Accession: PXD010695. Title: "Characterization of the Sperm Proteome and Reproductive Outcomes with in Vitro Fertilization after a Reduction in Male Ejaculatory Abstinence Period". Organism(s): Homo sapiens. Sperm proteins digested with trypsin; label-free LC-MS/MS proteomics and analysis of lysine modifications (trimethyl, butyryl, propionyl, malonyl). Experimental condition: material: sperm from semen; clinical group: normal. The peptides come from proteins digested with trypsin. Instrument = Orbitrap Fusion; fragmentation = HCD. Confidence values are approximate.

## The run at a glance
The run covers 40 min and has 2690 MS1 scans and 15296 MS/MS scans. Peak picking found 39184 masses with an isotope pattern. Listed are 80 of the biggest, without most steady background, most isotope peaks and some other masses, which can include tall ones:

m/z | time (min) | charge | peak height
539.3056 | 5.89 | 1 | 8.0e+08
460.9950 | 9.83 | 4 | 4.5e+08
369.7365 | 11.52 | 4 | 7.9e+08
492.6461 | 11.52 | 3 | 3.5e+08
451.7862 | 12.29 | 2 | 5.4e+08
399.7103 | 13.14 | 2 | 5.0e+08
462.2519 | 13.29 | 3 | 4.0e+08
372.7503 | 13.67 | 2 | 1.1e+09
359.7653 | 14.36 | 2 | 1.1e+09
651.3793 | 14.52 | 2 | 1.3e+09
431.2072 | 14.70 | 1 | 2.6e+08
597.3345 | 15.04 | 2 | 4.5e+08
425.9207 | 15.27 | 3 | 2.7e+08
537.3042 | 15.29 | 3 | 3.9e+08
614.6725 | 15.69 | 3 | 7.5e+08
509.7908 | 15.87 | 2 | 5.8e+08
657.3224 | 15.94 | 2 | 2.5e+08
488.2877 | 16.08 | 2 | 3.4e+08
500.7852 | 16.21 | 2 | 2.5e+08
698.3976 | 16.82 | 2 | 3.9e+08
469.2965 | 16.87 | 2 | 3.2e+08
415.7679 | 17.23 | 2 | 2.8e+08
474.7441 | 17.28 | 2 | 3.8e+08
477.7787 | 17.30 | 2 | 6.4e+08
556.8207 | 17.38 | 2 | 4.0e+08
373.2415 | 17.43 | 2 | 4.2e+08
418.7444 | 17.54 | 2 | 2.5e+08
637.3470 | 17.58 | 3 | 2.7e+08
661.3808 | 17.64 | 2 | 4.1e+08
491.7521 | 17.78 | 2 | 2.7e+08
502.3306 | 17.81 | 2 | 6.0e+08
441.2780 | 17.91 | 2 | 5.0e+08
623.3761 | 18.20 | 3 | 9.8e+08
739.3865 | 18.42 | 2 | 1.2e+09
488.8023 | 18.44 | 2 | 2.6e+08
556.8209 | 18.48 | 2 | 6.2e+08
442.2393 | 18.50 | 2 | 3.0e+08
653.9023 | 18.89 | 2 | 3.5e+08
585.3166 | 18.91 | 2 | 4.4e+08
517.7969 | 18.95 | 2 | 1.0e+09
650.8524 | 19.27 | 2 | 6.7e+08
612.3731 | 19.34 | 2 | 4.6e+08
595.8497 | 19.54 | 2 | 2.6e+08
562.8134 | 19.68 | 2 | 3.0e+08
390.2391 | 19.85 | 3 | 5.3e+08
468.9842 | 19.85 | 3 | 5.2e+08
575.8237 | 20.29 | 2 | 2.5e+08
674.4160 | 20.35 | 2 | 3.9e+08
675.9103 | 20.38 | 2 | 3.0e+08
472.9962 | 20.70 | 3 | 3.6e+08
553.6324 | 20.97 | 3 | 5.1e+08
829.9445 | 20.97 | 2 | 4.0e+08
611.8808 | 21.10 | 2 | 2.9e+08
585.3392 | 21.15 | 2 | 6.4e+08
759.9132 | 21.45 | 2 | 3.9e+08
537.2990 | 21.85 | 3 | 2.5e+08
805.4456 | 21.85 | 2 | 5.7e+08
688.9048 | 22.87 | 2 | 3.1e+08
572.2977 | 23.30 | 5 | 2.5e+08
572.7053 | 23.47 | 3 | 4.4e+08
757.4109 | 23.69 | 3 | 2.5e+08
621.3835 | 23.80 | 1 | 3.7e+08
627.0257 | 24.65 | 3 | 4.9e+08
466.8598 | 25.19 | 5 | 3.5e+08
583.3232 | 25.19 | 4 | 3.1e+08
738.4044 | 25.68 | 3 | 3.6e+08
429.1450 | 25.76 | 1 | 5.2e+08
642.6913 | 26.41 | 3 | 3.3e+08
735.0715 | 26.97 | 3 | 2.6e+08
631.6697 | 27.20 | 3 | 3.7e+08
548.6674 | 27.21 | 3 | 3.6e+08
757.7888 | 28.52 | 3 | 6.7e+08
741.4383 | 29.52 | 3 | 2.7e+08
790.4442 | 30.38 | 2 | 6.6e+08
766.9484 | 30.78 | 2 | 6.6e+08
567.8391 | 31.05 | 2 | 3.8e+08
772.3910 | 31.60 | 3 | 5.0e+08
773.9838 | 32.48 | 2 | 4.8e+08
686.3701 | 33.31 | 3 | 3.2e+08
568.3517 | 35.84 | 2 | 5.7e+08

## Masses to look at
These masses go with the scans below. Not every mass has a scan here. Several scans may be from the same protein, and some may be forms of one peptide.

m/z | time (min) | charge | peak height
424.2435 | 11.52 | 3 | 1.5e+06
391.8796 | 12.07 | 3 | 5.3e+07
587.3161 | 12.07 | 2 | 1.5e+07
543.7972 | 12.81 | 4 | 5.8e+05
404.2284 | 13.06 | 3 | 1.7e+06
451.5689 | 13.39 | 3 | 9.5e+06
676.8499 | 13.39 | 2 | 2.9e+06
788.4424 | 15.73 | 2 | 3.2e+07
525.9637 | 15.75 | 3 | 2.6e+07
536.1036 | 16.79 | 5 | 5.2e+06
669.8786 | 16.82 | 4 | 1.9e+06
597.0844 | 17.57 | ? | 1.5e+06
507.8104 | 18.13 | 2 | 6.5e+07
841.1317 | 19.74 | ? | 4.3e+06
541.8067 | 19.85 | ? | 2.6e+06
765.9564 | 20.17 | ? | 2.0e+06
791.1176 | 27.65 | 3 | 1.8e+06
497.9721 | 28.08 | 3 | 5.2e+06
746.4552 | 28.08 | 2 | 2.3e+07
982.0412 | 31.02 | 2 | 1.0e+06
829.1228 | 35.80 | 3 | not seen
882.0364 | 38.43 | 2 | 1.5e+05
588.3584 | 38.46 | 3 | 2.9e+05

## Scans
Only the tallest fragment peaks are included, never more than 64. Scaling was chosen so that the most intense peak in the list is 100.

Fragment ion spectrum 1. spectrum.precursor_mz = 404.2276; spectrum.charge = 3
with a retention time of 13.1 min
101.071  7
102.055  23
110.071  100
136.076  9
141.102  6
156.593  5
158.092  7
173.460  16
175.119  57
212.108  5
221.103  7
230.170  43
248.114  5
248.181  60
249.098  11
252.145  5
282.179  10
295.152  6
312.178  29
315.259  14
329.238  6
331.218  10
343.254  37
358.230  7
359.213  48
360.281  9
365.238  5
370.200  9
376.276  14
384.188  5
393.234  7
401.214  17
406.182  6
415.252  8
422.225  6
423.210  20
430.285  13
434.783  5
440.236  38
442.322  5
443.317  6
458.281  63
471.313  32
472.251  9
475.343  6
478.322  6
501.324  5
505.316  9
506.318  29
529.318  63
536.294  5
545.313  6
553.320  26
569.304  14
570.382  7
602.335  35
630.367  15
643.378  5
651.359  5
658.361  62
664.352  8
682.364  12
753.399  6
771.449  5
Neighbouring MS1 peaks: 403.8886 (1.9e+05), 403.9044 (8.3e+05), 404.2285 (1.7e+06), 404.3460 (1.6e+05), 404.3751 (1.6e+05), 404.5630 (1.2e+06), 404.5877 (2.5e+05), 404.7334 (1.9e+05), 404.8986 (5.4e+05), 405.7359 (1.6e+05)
Rank 1: [TMT6plex]-EVAELQHR - 0.99
Source protein: Protein Hook homolog 2 (HOOK2, Q96ED9)
Matched peaks:
mz,ion
175.119,y1
312.178,y2
156.593,y2^2
440.236,y3
553.320,y4
682.364,y5
753.399,y6
359.213,b1
458.281,b2
529.318,b3
658.361,b4
771.449,b5
158.092,y1-NH3
295.152,y2-NH3
422.225,y3-H2O
423.210,y3-NH3
212.108,y3-NH3^2
536.294,y4-NH3
664.352,y5-H2O
331.218,a1
430.285,a2
501.324,a3
630.367,a4
101.071,immonium Q
102.055,immonium E
110.071,immonium H
230.170,tag ion

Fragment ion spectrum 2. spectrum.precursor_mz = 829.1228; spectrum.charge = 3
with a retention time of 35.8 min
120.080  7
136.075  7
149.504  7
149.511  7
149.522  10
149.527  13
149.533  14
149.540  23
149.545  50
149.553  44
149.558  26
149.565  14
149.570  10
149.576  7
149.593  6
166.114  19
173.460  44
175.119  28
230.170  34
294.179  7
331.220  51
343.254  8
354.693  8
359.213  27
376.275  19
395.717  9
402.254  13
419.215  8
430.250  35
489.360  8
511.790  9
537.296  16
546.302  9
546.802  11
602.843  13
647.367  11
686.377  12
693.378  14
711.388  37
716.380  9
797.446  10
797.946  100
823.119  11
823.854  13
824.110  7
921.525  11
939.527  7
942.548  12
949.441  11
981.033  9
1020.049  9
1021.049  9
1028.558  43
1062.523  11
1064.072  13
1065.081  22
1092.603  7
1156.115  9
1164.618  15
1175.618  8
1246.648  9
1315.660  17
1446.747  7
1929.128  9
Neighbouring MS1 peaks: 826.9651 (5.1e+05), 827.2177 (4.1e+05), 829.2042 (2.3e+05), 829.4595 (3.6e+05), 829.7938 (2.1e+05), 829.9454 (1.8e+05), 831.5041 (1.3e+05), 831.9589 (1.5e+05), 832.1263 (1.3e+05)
Rank 1: [TMT6plex]-EAPPSPLTSLALLEEYVDRR - 0.90
Source protein: EMILIN-3 (EMILIN3, Q9NT22)
Matched peaks:
mz,ion
175.119,y1
331.220,y2
166.114,y2^2
354.693,y5^2
419.215,y6^2
1028.558,y18^2
1064.072,y19^2
359.213,b1
430.250,b2
711.388,b5
921.525,b7
1156.115,b19^2
949.441,y7-NH3
1062.523,y8-NH3
1246.648,y10-NH3
1446.747,y12-NH3
1020.049,y18-NH3^2
693.378,b5-H2O
402.254,a2
823.119,precursor-H2O^3
136.075,immonium Y
230.170,tag ion

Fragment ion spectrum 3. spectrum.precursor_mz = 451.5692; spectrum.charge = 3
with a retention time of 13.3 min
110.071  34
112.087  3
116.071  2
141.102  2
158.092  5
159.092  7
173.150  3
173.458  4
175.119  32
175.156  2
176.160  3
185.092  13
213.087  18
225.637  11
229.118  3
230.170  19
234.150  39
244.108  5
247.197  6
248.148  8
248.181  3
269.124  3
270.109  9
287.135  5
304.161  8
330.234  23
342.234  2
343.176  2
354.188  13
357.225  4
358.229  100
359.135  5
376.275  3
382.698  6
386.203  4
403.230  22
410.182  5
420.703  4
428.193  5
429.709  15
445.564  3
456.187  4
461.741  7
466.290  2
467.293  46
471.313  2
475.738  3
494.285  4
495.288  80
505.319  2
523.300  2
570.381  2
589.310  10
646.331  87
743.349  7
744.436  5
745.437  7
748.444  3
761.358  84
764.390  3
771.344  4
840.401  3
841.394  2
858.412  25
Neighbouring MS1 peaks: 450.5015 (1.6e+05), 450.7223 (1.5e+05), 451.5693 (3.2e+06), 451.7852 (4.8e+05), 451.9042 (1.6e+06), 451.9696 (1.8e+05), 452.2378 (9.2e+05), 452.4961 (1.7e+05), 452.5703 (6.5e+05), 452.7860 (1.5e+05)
Rank 1: [TMT6plex]-QHPDGWVER - 0.99
Source protein: Sodium/potassium-transporting ATPase subunit alpha-4 (ATP1A4, Q13733)
Matched peaks:
mz,ion
175.119,y1
304.161,y2
403.230,y3
589.310,y4
646.331,y5
761.358,y6
858.412,y7
429.709,y7^2
358.229,b1
495.288,b2
248.148,b2^2
354.188,b4^2
764.390,b5
382.698,b5^2
475.738,b6^2
158.092,y1-NH3
287.135,y2-NH3
386.203,y3-NH3
743.349,y6-H2O
840.401,y7-H2O
420.703,y7-H2O^2
330.234,a1
467.293,a2
445.564,precursor-H2O^3
185.092,int PD-CO
213.087,int PD
229.118,int VE
244.108,int GW
270.109,int PDG
343.176,int GWV
359.135,int DGW
456.187,int PDGW
110.071,immonium H
112.087,immonium R-NH3
159.092,immonium W
230.170,tag ion

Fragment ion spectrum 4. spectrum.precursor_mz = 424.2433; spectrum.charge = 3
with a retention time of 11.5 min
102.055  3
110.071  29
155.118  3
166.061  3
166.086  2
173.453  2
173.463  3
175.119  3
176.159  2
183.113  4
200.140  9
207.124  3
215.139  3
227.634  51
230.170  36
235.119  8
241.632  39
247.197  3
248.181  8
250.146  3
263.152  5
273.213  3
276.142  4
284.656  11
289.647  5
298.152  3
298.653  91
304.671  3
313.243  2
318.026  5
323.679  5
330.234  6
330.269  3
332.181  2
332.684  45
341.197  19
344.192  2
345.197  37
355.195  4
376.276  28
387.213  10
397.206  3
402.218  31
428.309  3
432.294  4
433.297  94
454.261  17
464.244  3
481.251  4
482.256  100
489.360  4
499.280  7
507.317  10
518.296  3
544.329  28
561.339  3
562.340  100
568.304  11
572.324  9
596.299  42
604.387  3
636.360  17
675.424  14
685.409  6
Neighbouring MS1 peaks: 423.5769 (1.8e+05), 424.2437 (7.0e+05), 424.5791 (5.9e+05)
Rank 1: [TMT6plex]-DHNIEGK[TMT6plex] - 0.99
Source protein: Phospholipase A-2-activating protein (PLAA, Q9Y263)
Matched peaks:
mz,ion
376.276,y1
433.297,y2
562.340,y3
675.424,y4
345.197,b1
482.256,b2
241.632,b2^2
596.299,b3
298.653,b3^2
355.195,b4^2
544.329,y3-H2O
464.244,b2-H2O
289.647,b3-H2O^2
454.261,a2
568.304,a3
102.055,immonium E
110.071,immonium H
230.170,tag ion

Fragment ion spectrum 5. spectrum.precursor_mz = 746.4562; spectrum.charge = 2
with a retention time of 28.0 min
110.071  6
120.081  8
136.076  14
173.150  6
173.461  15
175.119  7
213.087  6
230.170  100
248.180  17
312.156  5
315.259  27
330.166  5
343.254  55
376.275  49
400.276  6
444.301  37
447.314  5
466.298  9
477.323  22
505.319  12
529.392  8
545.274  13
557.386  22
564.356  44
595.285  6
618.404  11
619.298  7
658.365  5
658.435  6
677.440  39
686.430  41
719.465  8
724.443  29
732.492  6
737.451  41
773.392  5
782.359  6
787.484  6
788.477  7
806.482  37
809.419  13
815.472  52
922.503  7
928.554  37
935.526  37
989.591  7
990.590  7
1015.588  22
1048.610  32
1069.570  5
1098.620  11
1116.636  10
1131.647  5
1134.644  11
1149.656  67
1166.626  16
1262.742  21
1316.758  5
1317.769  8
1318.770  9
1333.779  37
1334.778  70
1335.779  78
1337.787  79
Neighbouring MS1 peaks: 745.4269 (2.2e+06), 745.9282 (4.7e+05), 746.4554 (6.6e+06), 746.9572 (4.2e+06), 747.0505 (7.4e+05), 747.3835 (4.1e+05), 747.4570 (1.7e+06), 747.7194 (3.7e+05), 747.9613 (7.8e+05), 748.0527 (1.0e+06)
Rank 1: [TMT6plex]-LTLEELSTK[TMT6plex] - 0.99
Source protein: Sodium/potassium-transporting ATPase subunit alpha-4 (ATP1A4, Q13733)
Matched peaks:
mz,ion
376.275,y1
477.323,y2
564.356,y3
677.440,y4
806.482,y5
935.526,y6
1048.610,y7
1149.656,y8
343.254,b1
444.301,b2
557.386,b3
686.430,b4
815.472,b5
928.554,b6
1015.588,b7
1116.636,b8
788.477,y5-H2O
1131.647,y8-H2O
1098.620,b8-H2O
315.259,a1
529.392,a3
658.435,a4
737.451,precursor-H2O^2
312.156,int ELS-H2O
330.166,int ELS
230.170,tag ion
Likely interfering peptide: [TMT6plex]-VHYENNSPFLTITSMTR/3 at m/z 747.04, with y1 175.119, b2 466.298, y5 595.285, y7 809.419, y8 922.503, y9 1069.570, y10 1166.626

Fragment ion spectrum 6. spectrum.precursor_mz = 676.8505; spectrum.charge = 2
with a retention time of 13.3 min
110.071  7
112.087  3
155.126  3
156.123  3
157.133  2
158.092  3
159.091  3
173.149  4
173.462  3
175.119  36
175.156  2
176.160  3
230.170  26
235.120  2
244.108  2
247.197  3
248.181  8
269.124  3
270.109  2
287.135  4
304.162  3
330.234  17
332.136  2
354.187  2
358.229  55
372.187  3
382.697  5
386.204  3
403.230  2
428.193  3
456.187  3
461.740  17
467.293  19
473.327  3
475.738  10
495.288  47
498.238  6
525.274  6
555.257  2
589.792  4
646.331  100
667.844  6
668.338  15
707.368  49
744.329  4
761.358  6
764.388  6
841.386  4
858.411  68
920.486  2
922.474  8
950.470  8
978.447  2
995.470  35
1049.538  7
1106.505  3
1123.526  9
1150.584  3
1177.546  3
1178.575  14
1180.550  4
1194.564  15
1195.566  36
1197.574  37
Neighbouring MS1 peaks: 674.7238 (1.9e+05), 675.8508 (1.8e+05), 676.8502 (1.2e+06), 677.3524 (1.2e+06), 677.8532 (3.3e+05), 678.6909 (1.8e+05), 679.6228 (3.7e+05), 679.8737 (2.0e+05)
Same neutral mass as scan 3, in a different charge state and at about the same time. Recurring here: scan 3's b5^2, b6^2, y1, y2, y3, y5, y6 and y7.
Rank 1: [TMT6plex]-QHPDGWVER - 0.99
Source protein: Sodium/potassium-transporting ATPase subunit alpha-4 (ATP1A4, Q13733)
Matched peaks:
mz,ion
175.119,y1
304.162,y2
403.230,y3
646.331,y5
761.358,y6
858.411,y7
995.470,y8
498.238,y8^2
358.229,b1
495.288,b2
707.368,b4
354.187,b4^2
764.388,b5
382.697,b5^2
950.470,b6
475.738,b6^2
1049.538,b7
525.274,b7^2
1178.575,b8
589.792,b8^2
158.092,y1-NH3
287.135,y2-NH3
386.204,y3-NH3
744.329,y6-NH3
841.386,y7-NH3
978.447,y8-NH3
330.234,a1
467.293,a2
922.474,a6
1150.584,a8
667.844,precursor-H2O^2
668.338,precursor-NH3^2
235.120,int HP
244.108,int GW
270.109,int PDG
456.187,int PDGW
555.257,int PDGWV
110.071,immonium H
112.087,immonium R-NH3
159.091,immonium W
230.170,tag ion

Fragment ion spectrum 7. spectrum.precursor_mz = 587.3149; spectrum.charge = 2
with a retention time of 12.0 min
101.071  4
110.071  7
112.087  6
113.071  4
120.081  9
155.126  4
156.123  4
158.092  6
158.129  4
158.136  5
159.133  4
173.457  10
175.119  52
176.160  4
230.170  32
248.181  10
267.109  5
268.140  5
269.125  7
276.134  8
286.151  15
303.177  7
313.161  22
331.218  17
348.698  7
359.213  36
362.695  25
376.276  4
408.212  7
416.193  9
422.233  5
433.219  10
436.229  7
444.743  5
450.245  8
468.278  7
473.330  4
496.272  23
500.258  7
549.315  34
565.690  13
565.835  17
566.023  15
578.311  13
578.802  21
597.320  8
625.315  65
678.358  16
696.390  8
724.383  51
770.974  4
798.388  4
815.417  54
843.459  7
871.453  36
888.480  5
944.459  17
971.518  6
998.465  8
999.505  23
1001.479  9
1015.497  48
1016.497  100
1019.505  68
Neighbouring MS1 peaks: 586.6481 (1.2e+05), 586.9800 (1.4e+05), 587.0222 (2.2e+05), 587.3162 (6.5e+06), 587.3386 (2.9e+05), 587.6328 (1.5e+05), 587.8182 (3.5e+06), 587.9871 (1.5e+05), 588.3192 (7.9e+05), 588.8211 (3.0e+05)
Rank 1: [TMT6plex]-EHEVFQR - 0.99
Source protein: DnaJ homolog subfamily A member 2 (DNAJA2, O60884)
Matched peaks:
mz,ion
175.119,y1
303.177,y2
450.245,y3
549.315,y4
678.358,y5
815.417,y6
408.212,y6^2
359.213,b1
496.272,b2
625.315,b3
724.383,b4
362.695,b4^2
871.453,b5
436.229,b5^2
999.505,b6
500.258,b6^2
158.092,y1-NH3
286.151,y2-NH3
433.219,y3-NH3
798.388,y6-NH3
331.218,a1
468.278,a2
597.320,a3
696.390,a4
843.459,a5
971.518,a6
578.311,precursor-H2O^2
578.802,precursor-NH3^2
267.109,int HE
276.134,int FQ
101.071,immonium Q
110.071,immonium H
112.087,immonium R-NH3
120.081,immonium F
230.170,tag ion

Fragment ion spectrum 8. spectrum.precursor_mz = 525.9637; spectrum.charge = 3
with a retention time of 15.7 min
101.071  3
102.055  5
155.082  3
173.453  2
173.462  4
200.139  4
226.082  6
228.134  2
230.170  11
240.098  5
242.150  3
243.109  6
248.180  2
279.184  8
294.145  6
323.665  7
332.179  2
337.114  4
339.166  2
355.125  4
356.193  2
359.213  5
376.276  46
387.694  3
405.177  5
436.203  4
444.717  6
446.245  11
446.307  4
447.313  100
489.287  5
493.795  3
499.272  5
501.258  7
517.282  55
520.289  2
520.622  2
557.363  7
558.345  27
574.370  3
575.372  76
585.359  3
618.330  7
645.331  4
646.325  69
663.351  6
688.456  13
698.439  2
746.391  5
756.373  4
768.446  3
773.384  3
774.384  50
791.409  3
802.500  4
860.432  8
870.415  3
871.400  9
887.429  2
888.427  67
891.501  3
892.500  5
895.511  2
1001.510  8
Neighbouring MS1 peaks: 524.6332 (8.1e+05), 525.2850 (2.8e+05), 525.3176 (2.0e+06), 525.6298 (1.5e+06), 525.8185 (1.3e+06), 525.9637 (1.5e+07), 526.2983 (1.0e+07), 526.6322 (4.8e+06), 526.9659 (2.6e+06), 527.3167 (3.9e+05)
Rank 1: [TMT6plex]-ESAEQNLQAK[TMT6plex] - 0.99
Source protein: Tektin-2 (TEKT2, Q9UIF3)
Matched peaks:
mz,ion
376.276,y1
447.313,y2
575.372,y3
688.456,y4
802.500,y5
359.213,b1
446.245,b2
517.282,b3
646.325,b4
774.384,b5
888.427,b6
1001.510,b7
557.363,y3-H2O
558.345,y3-NH3
499.272,b3-H2O
756.373,b5-H2O
870.415,b6-H2O
871.400,b6-NH3
489.287,a3
618.330,a4
746.391,a5
860.432,a6
520.289,precursor-NH3^3
200.139,int NL-CO
228.134,int NL
242.150,int LQ
243.109,int QN
356.193,int QNL
101.071,immonium Q
102.055,immonium E
230.170,tag ion
520.622,precursor-NH3^3 isotope

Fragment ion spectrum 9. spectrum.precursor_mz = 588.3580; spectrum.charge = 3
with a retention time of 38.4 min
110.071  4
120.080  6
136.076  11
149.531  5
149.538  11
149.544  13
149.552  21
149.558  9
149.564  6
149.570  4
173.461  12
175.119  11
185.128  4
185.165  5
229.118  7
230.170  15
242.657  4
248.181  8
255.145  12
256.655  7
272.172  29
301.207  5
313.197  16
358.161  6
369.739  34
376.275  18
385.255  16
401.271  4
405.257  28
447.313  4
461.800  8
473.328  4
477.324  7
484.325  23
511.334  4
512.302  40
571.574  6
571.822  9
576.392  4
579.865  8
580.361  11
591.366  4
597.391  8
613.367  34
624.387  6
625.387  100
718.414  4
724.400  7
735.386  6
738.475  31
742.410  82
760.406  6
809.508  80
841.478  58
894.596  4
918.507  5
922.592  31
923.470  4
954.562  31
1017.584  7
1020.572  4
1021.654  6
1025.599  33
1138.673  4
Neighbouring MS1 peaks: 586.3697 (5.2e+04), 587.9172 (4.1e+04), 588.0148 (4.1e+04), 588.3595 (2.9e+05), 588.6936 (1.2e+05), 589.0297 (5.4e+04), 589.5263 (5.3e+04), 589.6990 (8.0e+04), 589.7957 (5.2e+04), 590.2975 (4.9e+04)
Rank 1: [TMT6plex]-GPQLLALVEEVLPR - 0.99
Source protein: Podocalyxin-like protein 2 (PODXL2, Q9NZ53)
Matched peaks:
mz,ion
175.119,y1
272.172,y2
385.255,y3
484.325,y4
613.367,y5
742.410,y6
841.478,y7
954.562,y8
1025.599,y9
1138.673,y10
512.302,b3
625.387,b4
738.475,b5
809.508,b6
922.592,b7
1021.654,b8
255.145,y2-NH3
724.400,y6-H2O
597.391,a4
894.596,a7
185.128,int LA
229.118,int VE
358.161,int VEE
230.170,tag ion

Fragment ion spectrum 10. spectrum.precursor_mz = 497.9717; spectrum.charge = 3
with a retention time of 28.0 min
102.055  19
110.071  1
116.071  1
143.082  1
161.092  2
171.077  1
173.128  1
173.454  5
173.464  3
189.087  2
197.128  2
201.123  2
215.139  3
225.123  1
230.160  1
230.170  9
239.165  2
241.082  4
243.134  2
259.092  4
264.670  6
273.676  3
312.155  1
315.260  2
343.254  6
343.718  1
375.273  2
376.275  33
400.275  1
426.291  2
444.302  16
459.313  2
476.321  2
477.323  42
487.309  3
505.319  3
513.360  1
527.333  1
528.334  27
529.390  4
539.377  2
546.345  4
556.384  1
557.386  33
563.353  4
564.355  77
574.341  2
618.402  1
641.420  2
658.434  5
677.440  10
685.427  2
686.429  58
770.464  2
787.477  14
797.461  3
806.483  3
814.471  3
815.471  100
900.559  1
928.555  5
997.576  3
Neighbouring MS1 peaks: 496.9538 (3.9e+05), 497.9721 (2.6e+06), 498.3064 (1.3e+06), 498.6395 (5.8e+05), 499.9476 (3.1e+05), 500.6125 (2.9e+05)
Same neutral mass as scan 5, in a different charge state and at about the same time. The peaks in common include scan 5's b4, b5, b6, y1, y2, y3, y4 and y5.
Rank 1: [TMT6plex]-LTLEELSTK[TMT6plex] - 0.99
Source protein: Sodium/potassium-transporting ATPase subunit alpha-4 (ATP1A4, Q13733)
Matched peaks:
mz,ion
376.275,y1
477.323,y2
239.165,y2^2
564.355,y3
677.440,y4
806.483,y5
343.254,b1
444.302,b2
557.386,b3
686.429,b4
815.471,b5
928.555,b6
459.313,y2-H2O
230.160,y2-H2O^2
546.345,y3-H2O
273.676,y3-H2O^2
426.291,b2-H2O
539.377,b3-H2O
797.461,b5-H2O
997.576,b7-H2O
315.260,a1
529.390,a3
658.434,a4
787.477,a5
900.559,a6
161.092,int ST-CO
171.077,int ST-H2O
173.128,int LS-CO
189.087,int ST
197.128,int TL-H2O
201.123,int LS
215.139,int TL
225.123,int LE-H2O
241.082,int EE-H2O
243.134,int LE
259.092,int EE
102.055,immonium E
230.170,tag ion

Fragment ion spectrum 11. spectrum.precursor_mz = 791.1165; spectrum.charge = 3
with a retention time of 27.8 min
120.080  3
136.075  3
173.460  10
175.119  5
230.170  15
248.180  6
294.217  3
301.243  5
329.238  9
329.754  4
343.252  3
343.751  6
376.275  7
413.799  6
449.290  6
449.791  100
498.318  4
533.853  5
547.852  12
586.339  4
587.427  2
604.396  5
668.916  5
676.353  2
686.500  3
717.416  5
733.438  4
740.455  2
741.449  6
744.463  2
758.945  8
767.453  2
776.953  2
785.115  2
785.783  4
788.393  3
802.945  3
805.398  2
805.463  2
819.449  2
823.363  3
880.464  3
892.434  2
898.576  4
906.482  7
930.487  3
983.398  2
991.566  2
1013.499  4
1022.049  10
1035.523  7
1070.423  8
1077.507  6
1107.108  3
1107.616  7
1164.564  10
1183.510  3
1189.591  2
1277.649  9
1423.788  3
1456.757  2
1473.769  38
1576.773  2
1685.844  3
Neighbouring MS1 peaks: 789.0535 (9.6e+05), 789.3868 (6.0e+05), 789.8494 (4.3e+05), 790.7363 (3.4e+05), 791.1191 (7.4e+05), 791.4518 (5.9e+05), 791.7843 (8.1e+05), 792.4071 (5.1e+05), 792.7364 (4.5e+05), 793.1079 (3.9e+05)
Rank 1: [TMT6plex]-K[TMT6plex]VPDPVLEESFQQLQR - 0.99
Source protein: Periplakin (PPL, O60437)
Matched peaks:
mz,ion
175.119,y1
819.449,y6
906.482,y7
1035.523,y8
1164.564,y9
1277.649,y10
1473.769,y12
1685.844,y14
587.427,b1
294.217,b1^2
686.500,b2
343.751,b2^2
898.576,b4
449.791,b4^2
498.318,b5^2
547.852,b6^2
604.396,b7^2
668.916,b8^2
733.438,b9^2
776.953,b10^2
785.115,precursor-H2O^3
120.080,immonium F
230.170,tag ion
Likely interfering peptide: [TMT6plex]-MTVDESGQLISC[Carbamidomethyl]SMDDTVR/3 at m/z 791.70, with b4 676.353, b5 805.398, y7 823.363, b6 892.434, y8 983.398, y9 1070.423, b8 1077.507, y10 1183.510

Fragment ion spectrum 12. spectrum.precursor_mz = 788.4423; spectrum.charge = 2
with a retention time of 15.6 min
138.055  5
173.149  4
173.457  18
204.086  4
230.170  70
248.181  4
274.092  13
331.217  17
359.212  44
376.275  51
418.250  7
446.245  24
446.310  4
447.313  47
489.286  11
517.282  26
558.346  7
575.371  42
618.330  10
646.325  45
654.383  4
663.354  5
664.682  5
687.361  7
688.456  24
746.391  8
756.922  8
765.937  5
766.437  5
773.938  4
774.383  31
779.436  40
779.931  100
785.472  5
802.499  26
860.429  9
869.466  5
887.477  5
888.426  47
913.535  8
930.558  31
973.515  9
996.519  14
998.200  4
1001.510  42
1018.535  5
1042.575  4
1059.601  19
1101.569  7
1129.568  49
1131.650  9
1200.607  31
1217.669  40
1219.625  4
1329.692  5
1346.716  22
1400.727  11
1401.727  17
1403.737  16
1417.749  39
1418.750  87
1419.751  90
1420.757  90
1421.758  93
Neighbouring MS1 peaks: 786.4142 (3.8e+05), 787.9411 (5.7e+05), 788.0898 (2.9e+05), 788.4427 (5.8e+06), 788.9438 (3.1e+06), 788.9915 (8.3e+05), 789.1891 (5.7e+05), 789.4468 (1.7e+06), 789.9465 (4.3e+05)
The same neutral mass as scan 8, at another charge and at about the same time. The peaks in common include that scan's b5, b6, b7, y1, y2, y3, y4 and y5.
Rank 1: [TMT6plex]-ESAEQNLQAK[TMT6plex] - 0.99
Source protein: Tektin-2 (TEKT2, Q9UIF3)
Matched peaks:
mz,ion
376.275,y1
447.313,y2
575.371,y3
688.456,y4
802.499,y5
930.558,y6
1059.601,y7
1217.669,y9
359.212,b1
446.245,b2
517.282,b3
646.325,b4
774.383,b5
888.426,b6
1001.510,b7
1129.568,b8
1200.607,b9
558.346,y3-NH3
785.472,y5-NH3
913.535,y6-NH3
1042.575,y7-NH3
331.217,a1
418.250,a2
489.286,a3
618.330,a4
746.391,a5
860.429,a6
973.515,a7
1101.569,a8
779.436,precursor-H2O^2
779.931,precursor-NH3^2
230.170,tag ion

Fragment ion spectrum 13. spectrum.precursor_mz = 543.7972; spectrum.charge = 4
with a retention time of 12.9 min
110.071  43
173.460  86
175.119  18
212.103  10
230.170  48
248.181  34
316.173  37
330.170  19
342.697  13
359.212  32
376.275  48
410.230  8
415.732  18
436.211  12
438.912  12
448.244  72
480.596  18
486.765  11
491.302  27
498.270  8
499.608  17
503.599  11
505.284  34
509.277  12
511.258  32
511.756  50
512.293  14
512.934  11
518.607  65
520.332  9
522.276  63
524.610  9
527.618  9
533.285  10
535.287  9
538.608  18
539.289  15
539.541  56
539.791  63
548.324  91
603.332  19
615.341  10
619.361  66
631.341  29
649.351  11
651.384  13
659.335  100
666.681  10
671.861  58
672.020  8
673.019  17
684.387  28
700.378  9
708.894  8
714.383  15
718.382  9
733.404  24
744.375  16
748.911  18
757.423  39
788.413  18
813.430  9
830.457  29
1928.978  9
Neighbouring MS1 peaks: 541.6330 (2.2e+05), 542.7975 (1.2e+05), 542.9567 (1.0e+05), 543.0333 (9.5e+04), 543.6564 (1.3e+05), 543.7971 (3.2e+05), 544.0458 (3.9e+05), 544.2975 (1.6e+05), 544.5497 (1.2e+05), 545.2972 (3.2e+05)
Rank 1: [TMT6plex]-EYHPDK[TMT6plex]NPNAGDK[TMT6plex] - 0.99
Source protein: DnaJ homolog subfamily A member 2 (DNAJA2, O60884)
Matched peaks:
mz,ion
376.275,y1
491.302,y2
548.324,y3
619.361,y4
733.404,y5
830.457,y6
415.732,y6^2
651.384,y8^2
708.894,y9^2
757.423,y10^2
505.284,y10^3
359.212,b1
522.276,b2
659.335,b3
330.170,b3^2
436.211,b5^2
410.230,b6^3
671.861,b7^2
448.244,b7^3
480.596,b8^3
518.607,b9^3
813.430,y6-NH3
700.378,y9-NH3^2
748.911,y10-NH3^2
631.341,a3
539.289,precursor-H2O^4
539.541,precursor-NH3^4
212.103,int NP
684.387,int PDK[TMT6plex]N
110.071,immonium H
230.170,tag ion
539.791,precursor-NH3^4 isotope

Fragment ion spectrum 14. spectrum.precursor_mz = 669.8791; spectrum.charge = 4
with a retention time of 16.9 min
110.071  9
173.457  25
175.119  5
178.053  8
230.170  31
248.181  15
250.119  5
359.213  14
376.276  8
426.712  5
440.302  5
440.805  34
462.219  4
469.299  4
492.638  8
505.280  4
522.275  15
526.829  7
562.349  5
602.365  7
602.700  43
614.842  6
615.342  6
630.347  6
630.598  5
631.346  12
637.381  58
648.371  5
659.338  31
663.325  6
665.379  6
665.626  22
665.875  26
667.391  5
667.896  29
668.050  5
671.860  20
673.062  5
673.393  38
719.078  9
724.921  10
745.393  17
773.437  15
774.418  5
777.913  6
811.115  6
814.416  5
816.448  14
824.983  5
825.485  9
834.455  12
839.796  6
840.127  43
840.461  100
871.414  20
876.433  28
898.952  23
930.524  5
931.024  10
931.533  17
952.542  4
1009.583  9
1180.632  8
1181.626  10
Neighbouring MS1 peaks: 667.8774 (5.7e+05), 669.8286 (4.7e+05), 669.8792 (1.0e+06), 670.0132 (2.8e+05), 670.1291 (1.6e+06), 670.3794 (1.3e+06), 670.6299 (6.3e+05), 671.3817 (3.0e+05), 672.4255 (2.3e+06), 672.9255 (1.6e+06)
Relative to scan 13, the neutral mass is about 504.33 Da heavier. The peaks in common include that scan's b1, b2, b3, b7^2 and y1. Shifted by that mass, divided by the ion's charge: that scan's y6^2 to 667.896 (y8^2 here), y10^2 to 1009.583 (y12^2 here), y10^3 to 673.393 (y12^3 here).
Rank 1: [TMT6plex]-EYHPDK[TMT6plex]NPNAGDK[TMT6plex]FK[TMT6plex] - 0.99
Source protein: DnaJ homolog subfamily A member 2 (DNAJA2, O60884)
Matched peaks:
mz,ion
376.276,y1
440.805,y3^2
526.829,y5^2
562.349,y6^2
667.896,y8^2
724.921,y9^2
602.700,y10^3
1009.583,y12^2
673.393,y12^3
719.078,y13^3
773.437,y14^3
359.213,b1
522.275,b2
659.338,b3
871.414,b5
614.842,b6^2
671.860,b7^2
898.952,b12^2
952.542,y11-NH3^2
631.346,a3
665.379,precursor-H2O^4
665.626,precursor-NH3^4
110.071,immonium H
230.170,tag ion
615.342,b6^2 isotope
665.875,precursor-NH3^4 isotope

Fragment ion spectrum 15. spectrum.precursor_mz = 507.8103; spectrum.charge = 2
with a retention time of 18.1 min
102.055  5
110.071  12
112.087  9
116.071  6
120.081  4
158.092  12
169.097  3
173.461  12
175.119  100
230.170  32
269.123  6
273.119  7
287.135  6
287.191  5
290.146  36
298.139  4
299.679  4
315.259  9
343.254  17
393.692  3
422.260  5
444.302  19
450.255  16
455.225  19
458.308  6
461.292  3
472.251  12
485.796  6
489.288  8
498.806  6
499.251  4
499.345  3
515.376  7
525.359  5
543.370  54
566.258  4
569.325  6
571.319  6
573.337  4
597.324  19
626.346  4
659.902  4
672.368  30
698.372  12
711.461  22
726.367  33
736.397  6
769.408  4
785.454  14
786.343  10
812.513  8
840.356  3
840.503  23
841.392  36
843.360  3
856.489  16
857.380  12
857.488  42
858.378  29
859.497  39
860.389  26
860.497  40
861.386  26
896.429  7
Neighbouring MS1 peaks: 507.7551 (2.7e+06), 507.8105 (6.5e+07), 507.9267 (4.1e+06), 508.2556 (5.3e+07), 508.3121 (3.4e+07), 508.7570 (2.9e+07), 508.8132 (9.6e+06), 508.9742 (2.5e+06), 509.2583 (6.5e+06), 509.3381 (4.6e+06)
Rank 1: [TMT6plex]-LTVPAER - 0.99
Source protein: Tektin-2 (TEKT2, Q9UIF3)
Matched peaks:
mz,ion
175.119,y1
472.251,y4
571.319,y5
672.368,y6
343.254,b1
444.302,b2
543.370,b3
711.461,b5
840.503,b6
158.092,y1-NH3
287.135,y2-NH3
455.225,y4-NH3
525.359,b3-H2O
315.259,a1
515.376,a3
812.513,a6
498.806,precursor-H2O^2
298.139,int PAE
102.055,immonium E
112.087,immonium R-NH3
230.170,tag ion
Likely interfering peptide: [TMT6plex]-GTTHC[Carbamidomethyl]YDGLLR/3 at m/z 507.93, with y4 458.308, b3 489.288, y5 573.337, b4 626.346, y6 736.397, y7 896.429

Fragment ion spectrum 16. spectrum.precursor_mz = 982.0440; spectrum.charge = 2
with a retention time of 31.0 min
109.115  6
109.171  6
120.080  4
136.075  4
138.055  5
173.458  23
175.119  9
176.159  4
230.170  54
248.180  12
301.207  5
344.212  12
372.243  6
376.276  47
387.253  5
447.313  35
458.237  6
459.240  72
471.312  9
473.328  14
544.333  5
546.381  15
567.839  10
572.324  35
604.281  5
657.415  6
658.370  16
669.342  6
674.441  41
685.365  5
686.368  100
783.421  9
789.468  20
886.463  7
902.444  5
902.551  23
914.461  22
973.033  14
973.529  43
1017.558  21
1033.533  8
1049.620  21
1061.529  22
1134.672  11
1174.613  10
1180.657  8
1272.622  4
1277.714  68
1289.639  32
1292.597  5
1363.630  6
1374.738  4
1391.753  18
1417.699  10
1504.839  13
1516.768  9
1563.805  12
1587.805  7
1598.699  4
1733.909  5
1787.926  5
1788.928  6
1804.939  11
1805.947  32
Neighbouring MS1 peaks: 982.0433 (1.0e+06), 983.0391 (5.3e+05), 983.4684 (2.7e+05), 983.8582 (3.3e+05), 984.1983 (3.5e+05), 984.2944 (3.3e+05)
Rank 1: [TMT6plex]-NDLNPMFLDQVAK[TMT6plex] - 0.99
Source protein: Phospholipase A-2-activating protein (PLAA, Q9Y263)
Matched peaks:
mz,ion
376.276,y1
447.313,y2
546.381,y3
674.441,y4
789.468,y5
902.551,y6
1049.620,y7
1180.657,y8
1277.714,y9
1391.753,y10
1504.839,y11
344.212,b1
459.240,b2
572.324,b3
686.368,b4
783.421,b5
914.461,b6
1061.529,b7
1174.613,b8
1289.639,b9
1417.699,b10
1516.768,b11
1587.805,b12
657.415,y4-NH3
1374.738,y10-NH3
669.342,b4-NH3
1272.622,b9-NH3
544.333,a3
658.370,a4
886.463,a6
1033.533,a7
973.033,precursor-H2O^2
973.529,precursor-NH3^2
604.281,int PMFLD
120.080,immonium F
230.170,tag ion

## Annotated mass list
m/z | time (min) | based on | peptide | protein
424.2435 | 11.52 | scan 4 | [TMT6plex]-DHNIEGK[TMT6plex] | PLAA
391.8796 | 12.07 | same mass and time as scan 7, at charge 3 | [TMT6plex]-EHEVFQR | DNAJA2
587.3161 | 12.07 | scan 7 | [TMT6plex]-EHEVFQR | DNAJA2
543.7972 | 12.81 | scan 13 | [TMT6plex]-EYHPDK[TMT6plex]NPNAGDK[TMT6plex] | DNAJA2
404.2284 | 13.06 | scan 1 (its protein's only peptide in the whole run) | [TMT6plex]-EVAELQHR | HOOK2 (rests on one peptide)
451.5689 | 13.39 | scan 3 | [TMT6plex]-QHPDGWVER | ATP1A4
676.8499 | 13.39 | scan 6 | [TMT6plex]-QHPDGWVER | ATP1A4
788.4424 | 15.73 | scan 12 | [TMT6plex]-ESAEQNLQAK[TMT6plex] | TEKT2
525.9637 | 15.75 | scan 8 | [TMT6plex]-ESAEQNLQAK[TMT6plex] | TEKT2
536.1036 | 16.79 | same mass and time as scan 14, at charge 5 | [TMT6plex]-EYHPDK[TMT6plex]NPNAGDK[TMT6plex]FK[TMT6plex] | DNAJA2
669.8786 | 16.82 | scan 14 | [TMT6plex]-EYHPDK[TMT6plex]NPNAGDK[TMT6plex]FK[TMT6plex] | DNAJA2
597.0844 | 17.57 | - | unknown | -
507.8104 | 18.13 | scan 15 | [TMT6plex]-LTVPAER | TEKT2
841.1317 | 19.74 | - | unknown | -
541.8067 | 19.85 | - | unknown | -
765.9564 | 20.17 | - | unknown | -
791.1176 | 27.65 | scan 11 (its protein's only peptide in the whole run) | [TMT6plex]-K[TMT6plex]VPDPVLEESFQQLQR | PPL (rests on one peptide)
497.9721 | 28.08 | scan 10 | [TMT6plex]-LTLEELSTK[TMT6plex] | ATP1A4
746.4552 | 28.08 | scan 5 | [TMT6plex]-LTLEELSTK[TMT6plex] | ATP1A4
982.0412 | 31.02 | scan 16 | [TMT6plex]-NDLNPMFLDQVAK[TMT6plex] | PLAA
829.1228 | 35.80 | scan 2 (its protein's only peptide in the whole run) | [TMT6plex]-EAPPSPLTSLALLEEYVDRR | EMILIN3 (rests on one peptide)
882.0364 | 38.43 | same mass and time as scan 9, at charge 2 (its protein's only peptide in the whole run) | [TMT6plex]-GPQLLALVEEVLPR | PODXL2 (rests on one peptide)
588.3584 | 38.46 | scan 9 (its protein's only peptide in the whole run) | [TMT6plex]-GPQLLALVEEVLPR | PODXL2 (rests on one peptide)

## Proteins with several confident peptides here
- Scans 3, 5, 6 and 10: 2 peptides of Sodium/potassium-transporting ATPase subunit alpha-4 (ATP1A4, Q13733). These scans cover residues 54-62 and 1017-1025 of its 1029 residues.
- Scans 4 and 16: 2 peptides of Phospholipase A-2-activating protein (PLAA, Q9Y263). These scans cover residues 437-449 and 716-722 of its 795 residues.
- Scans 7, 13 and 14: 3 peptides of DnaJ homolog subfamily A member 2 (DNAJA2, O60884). These scans cover residues 34-48 and 256-262 of its 412 residues.
- Scans 8, 12 and 15: 2 peptides of Tektin-2 (TEKT2, Q9UIF3). These scans cover residues 97-106 and 397-403 of its 430 residues.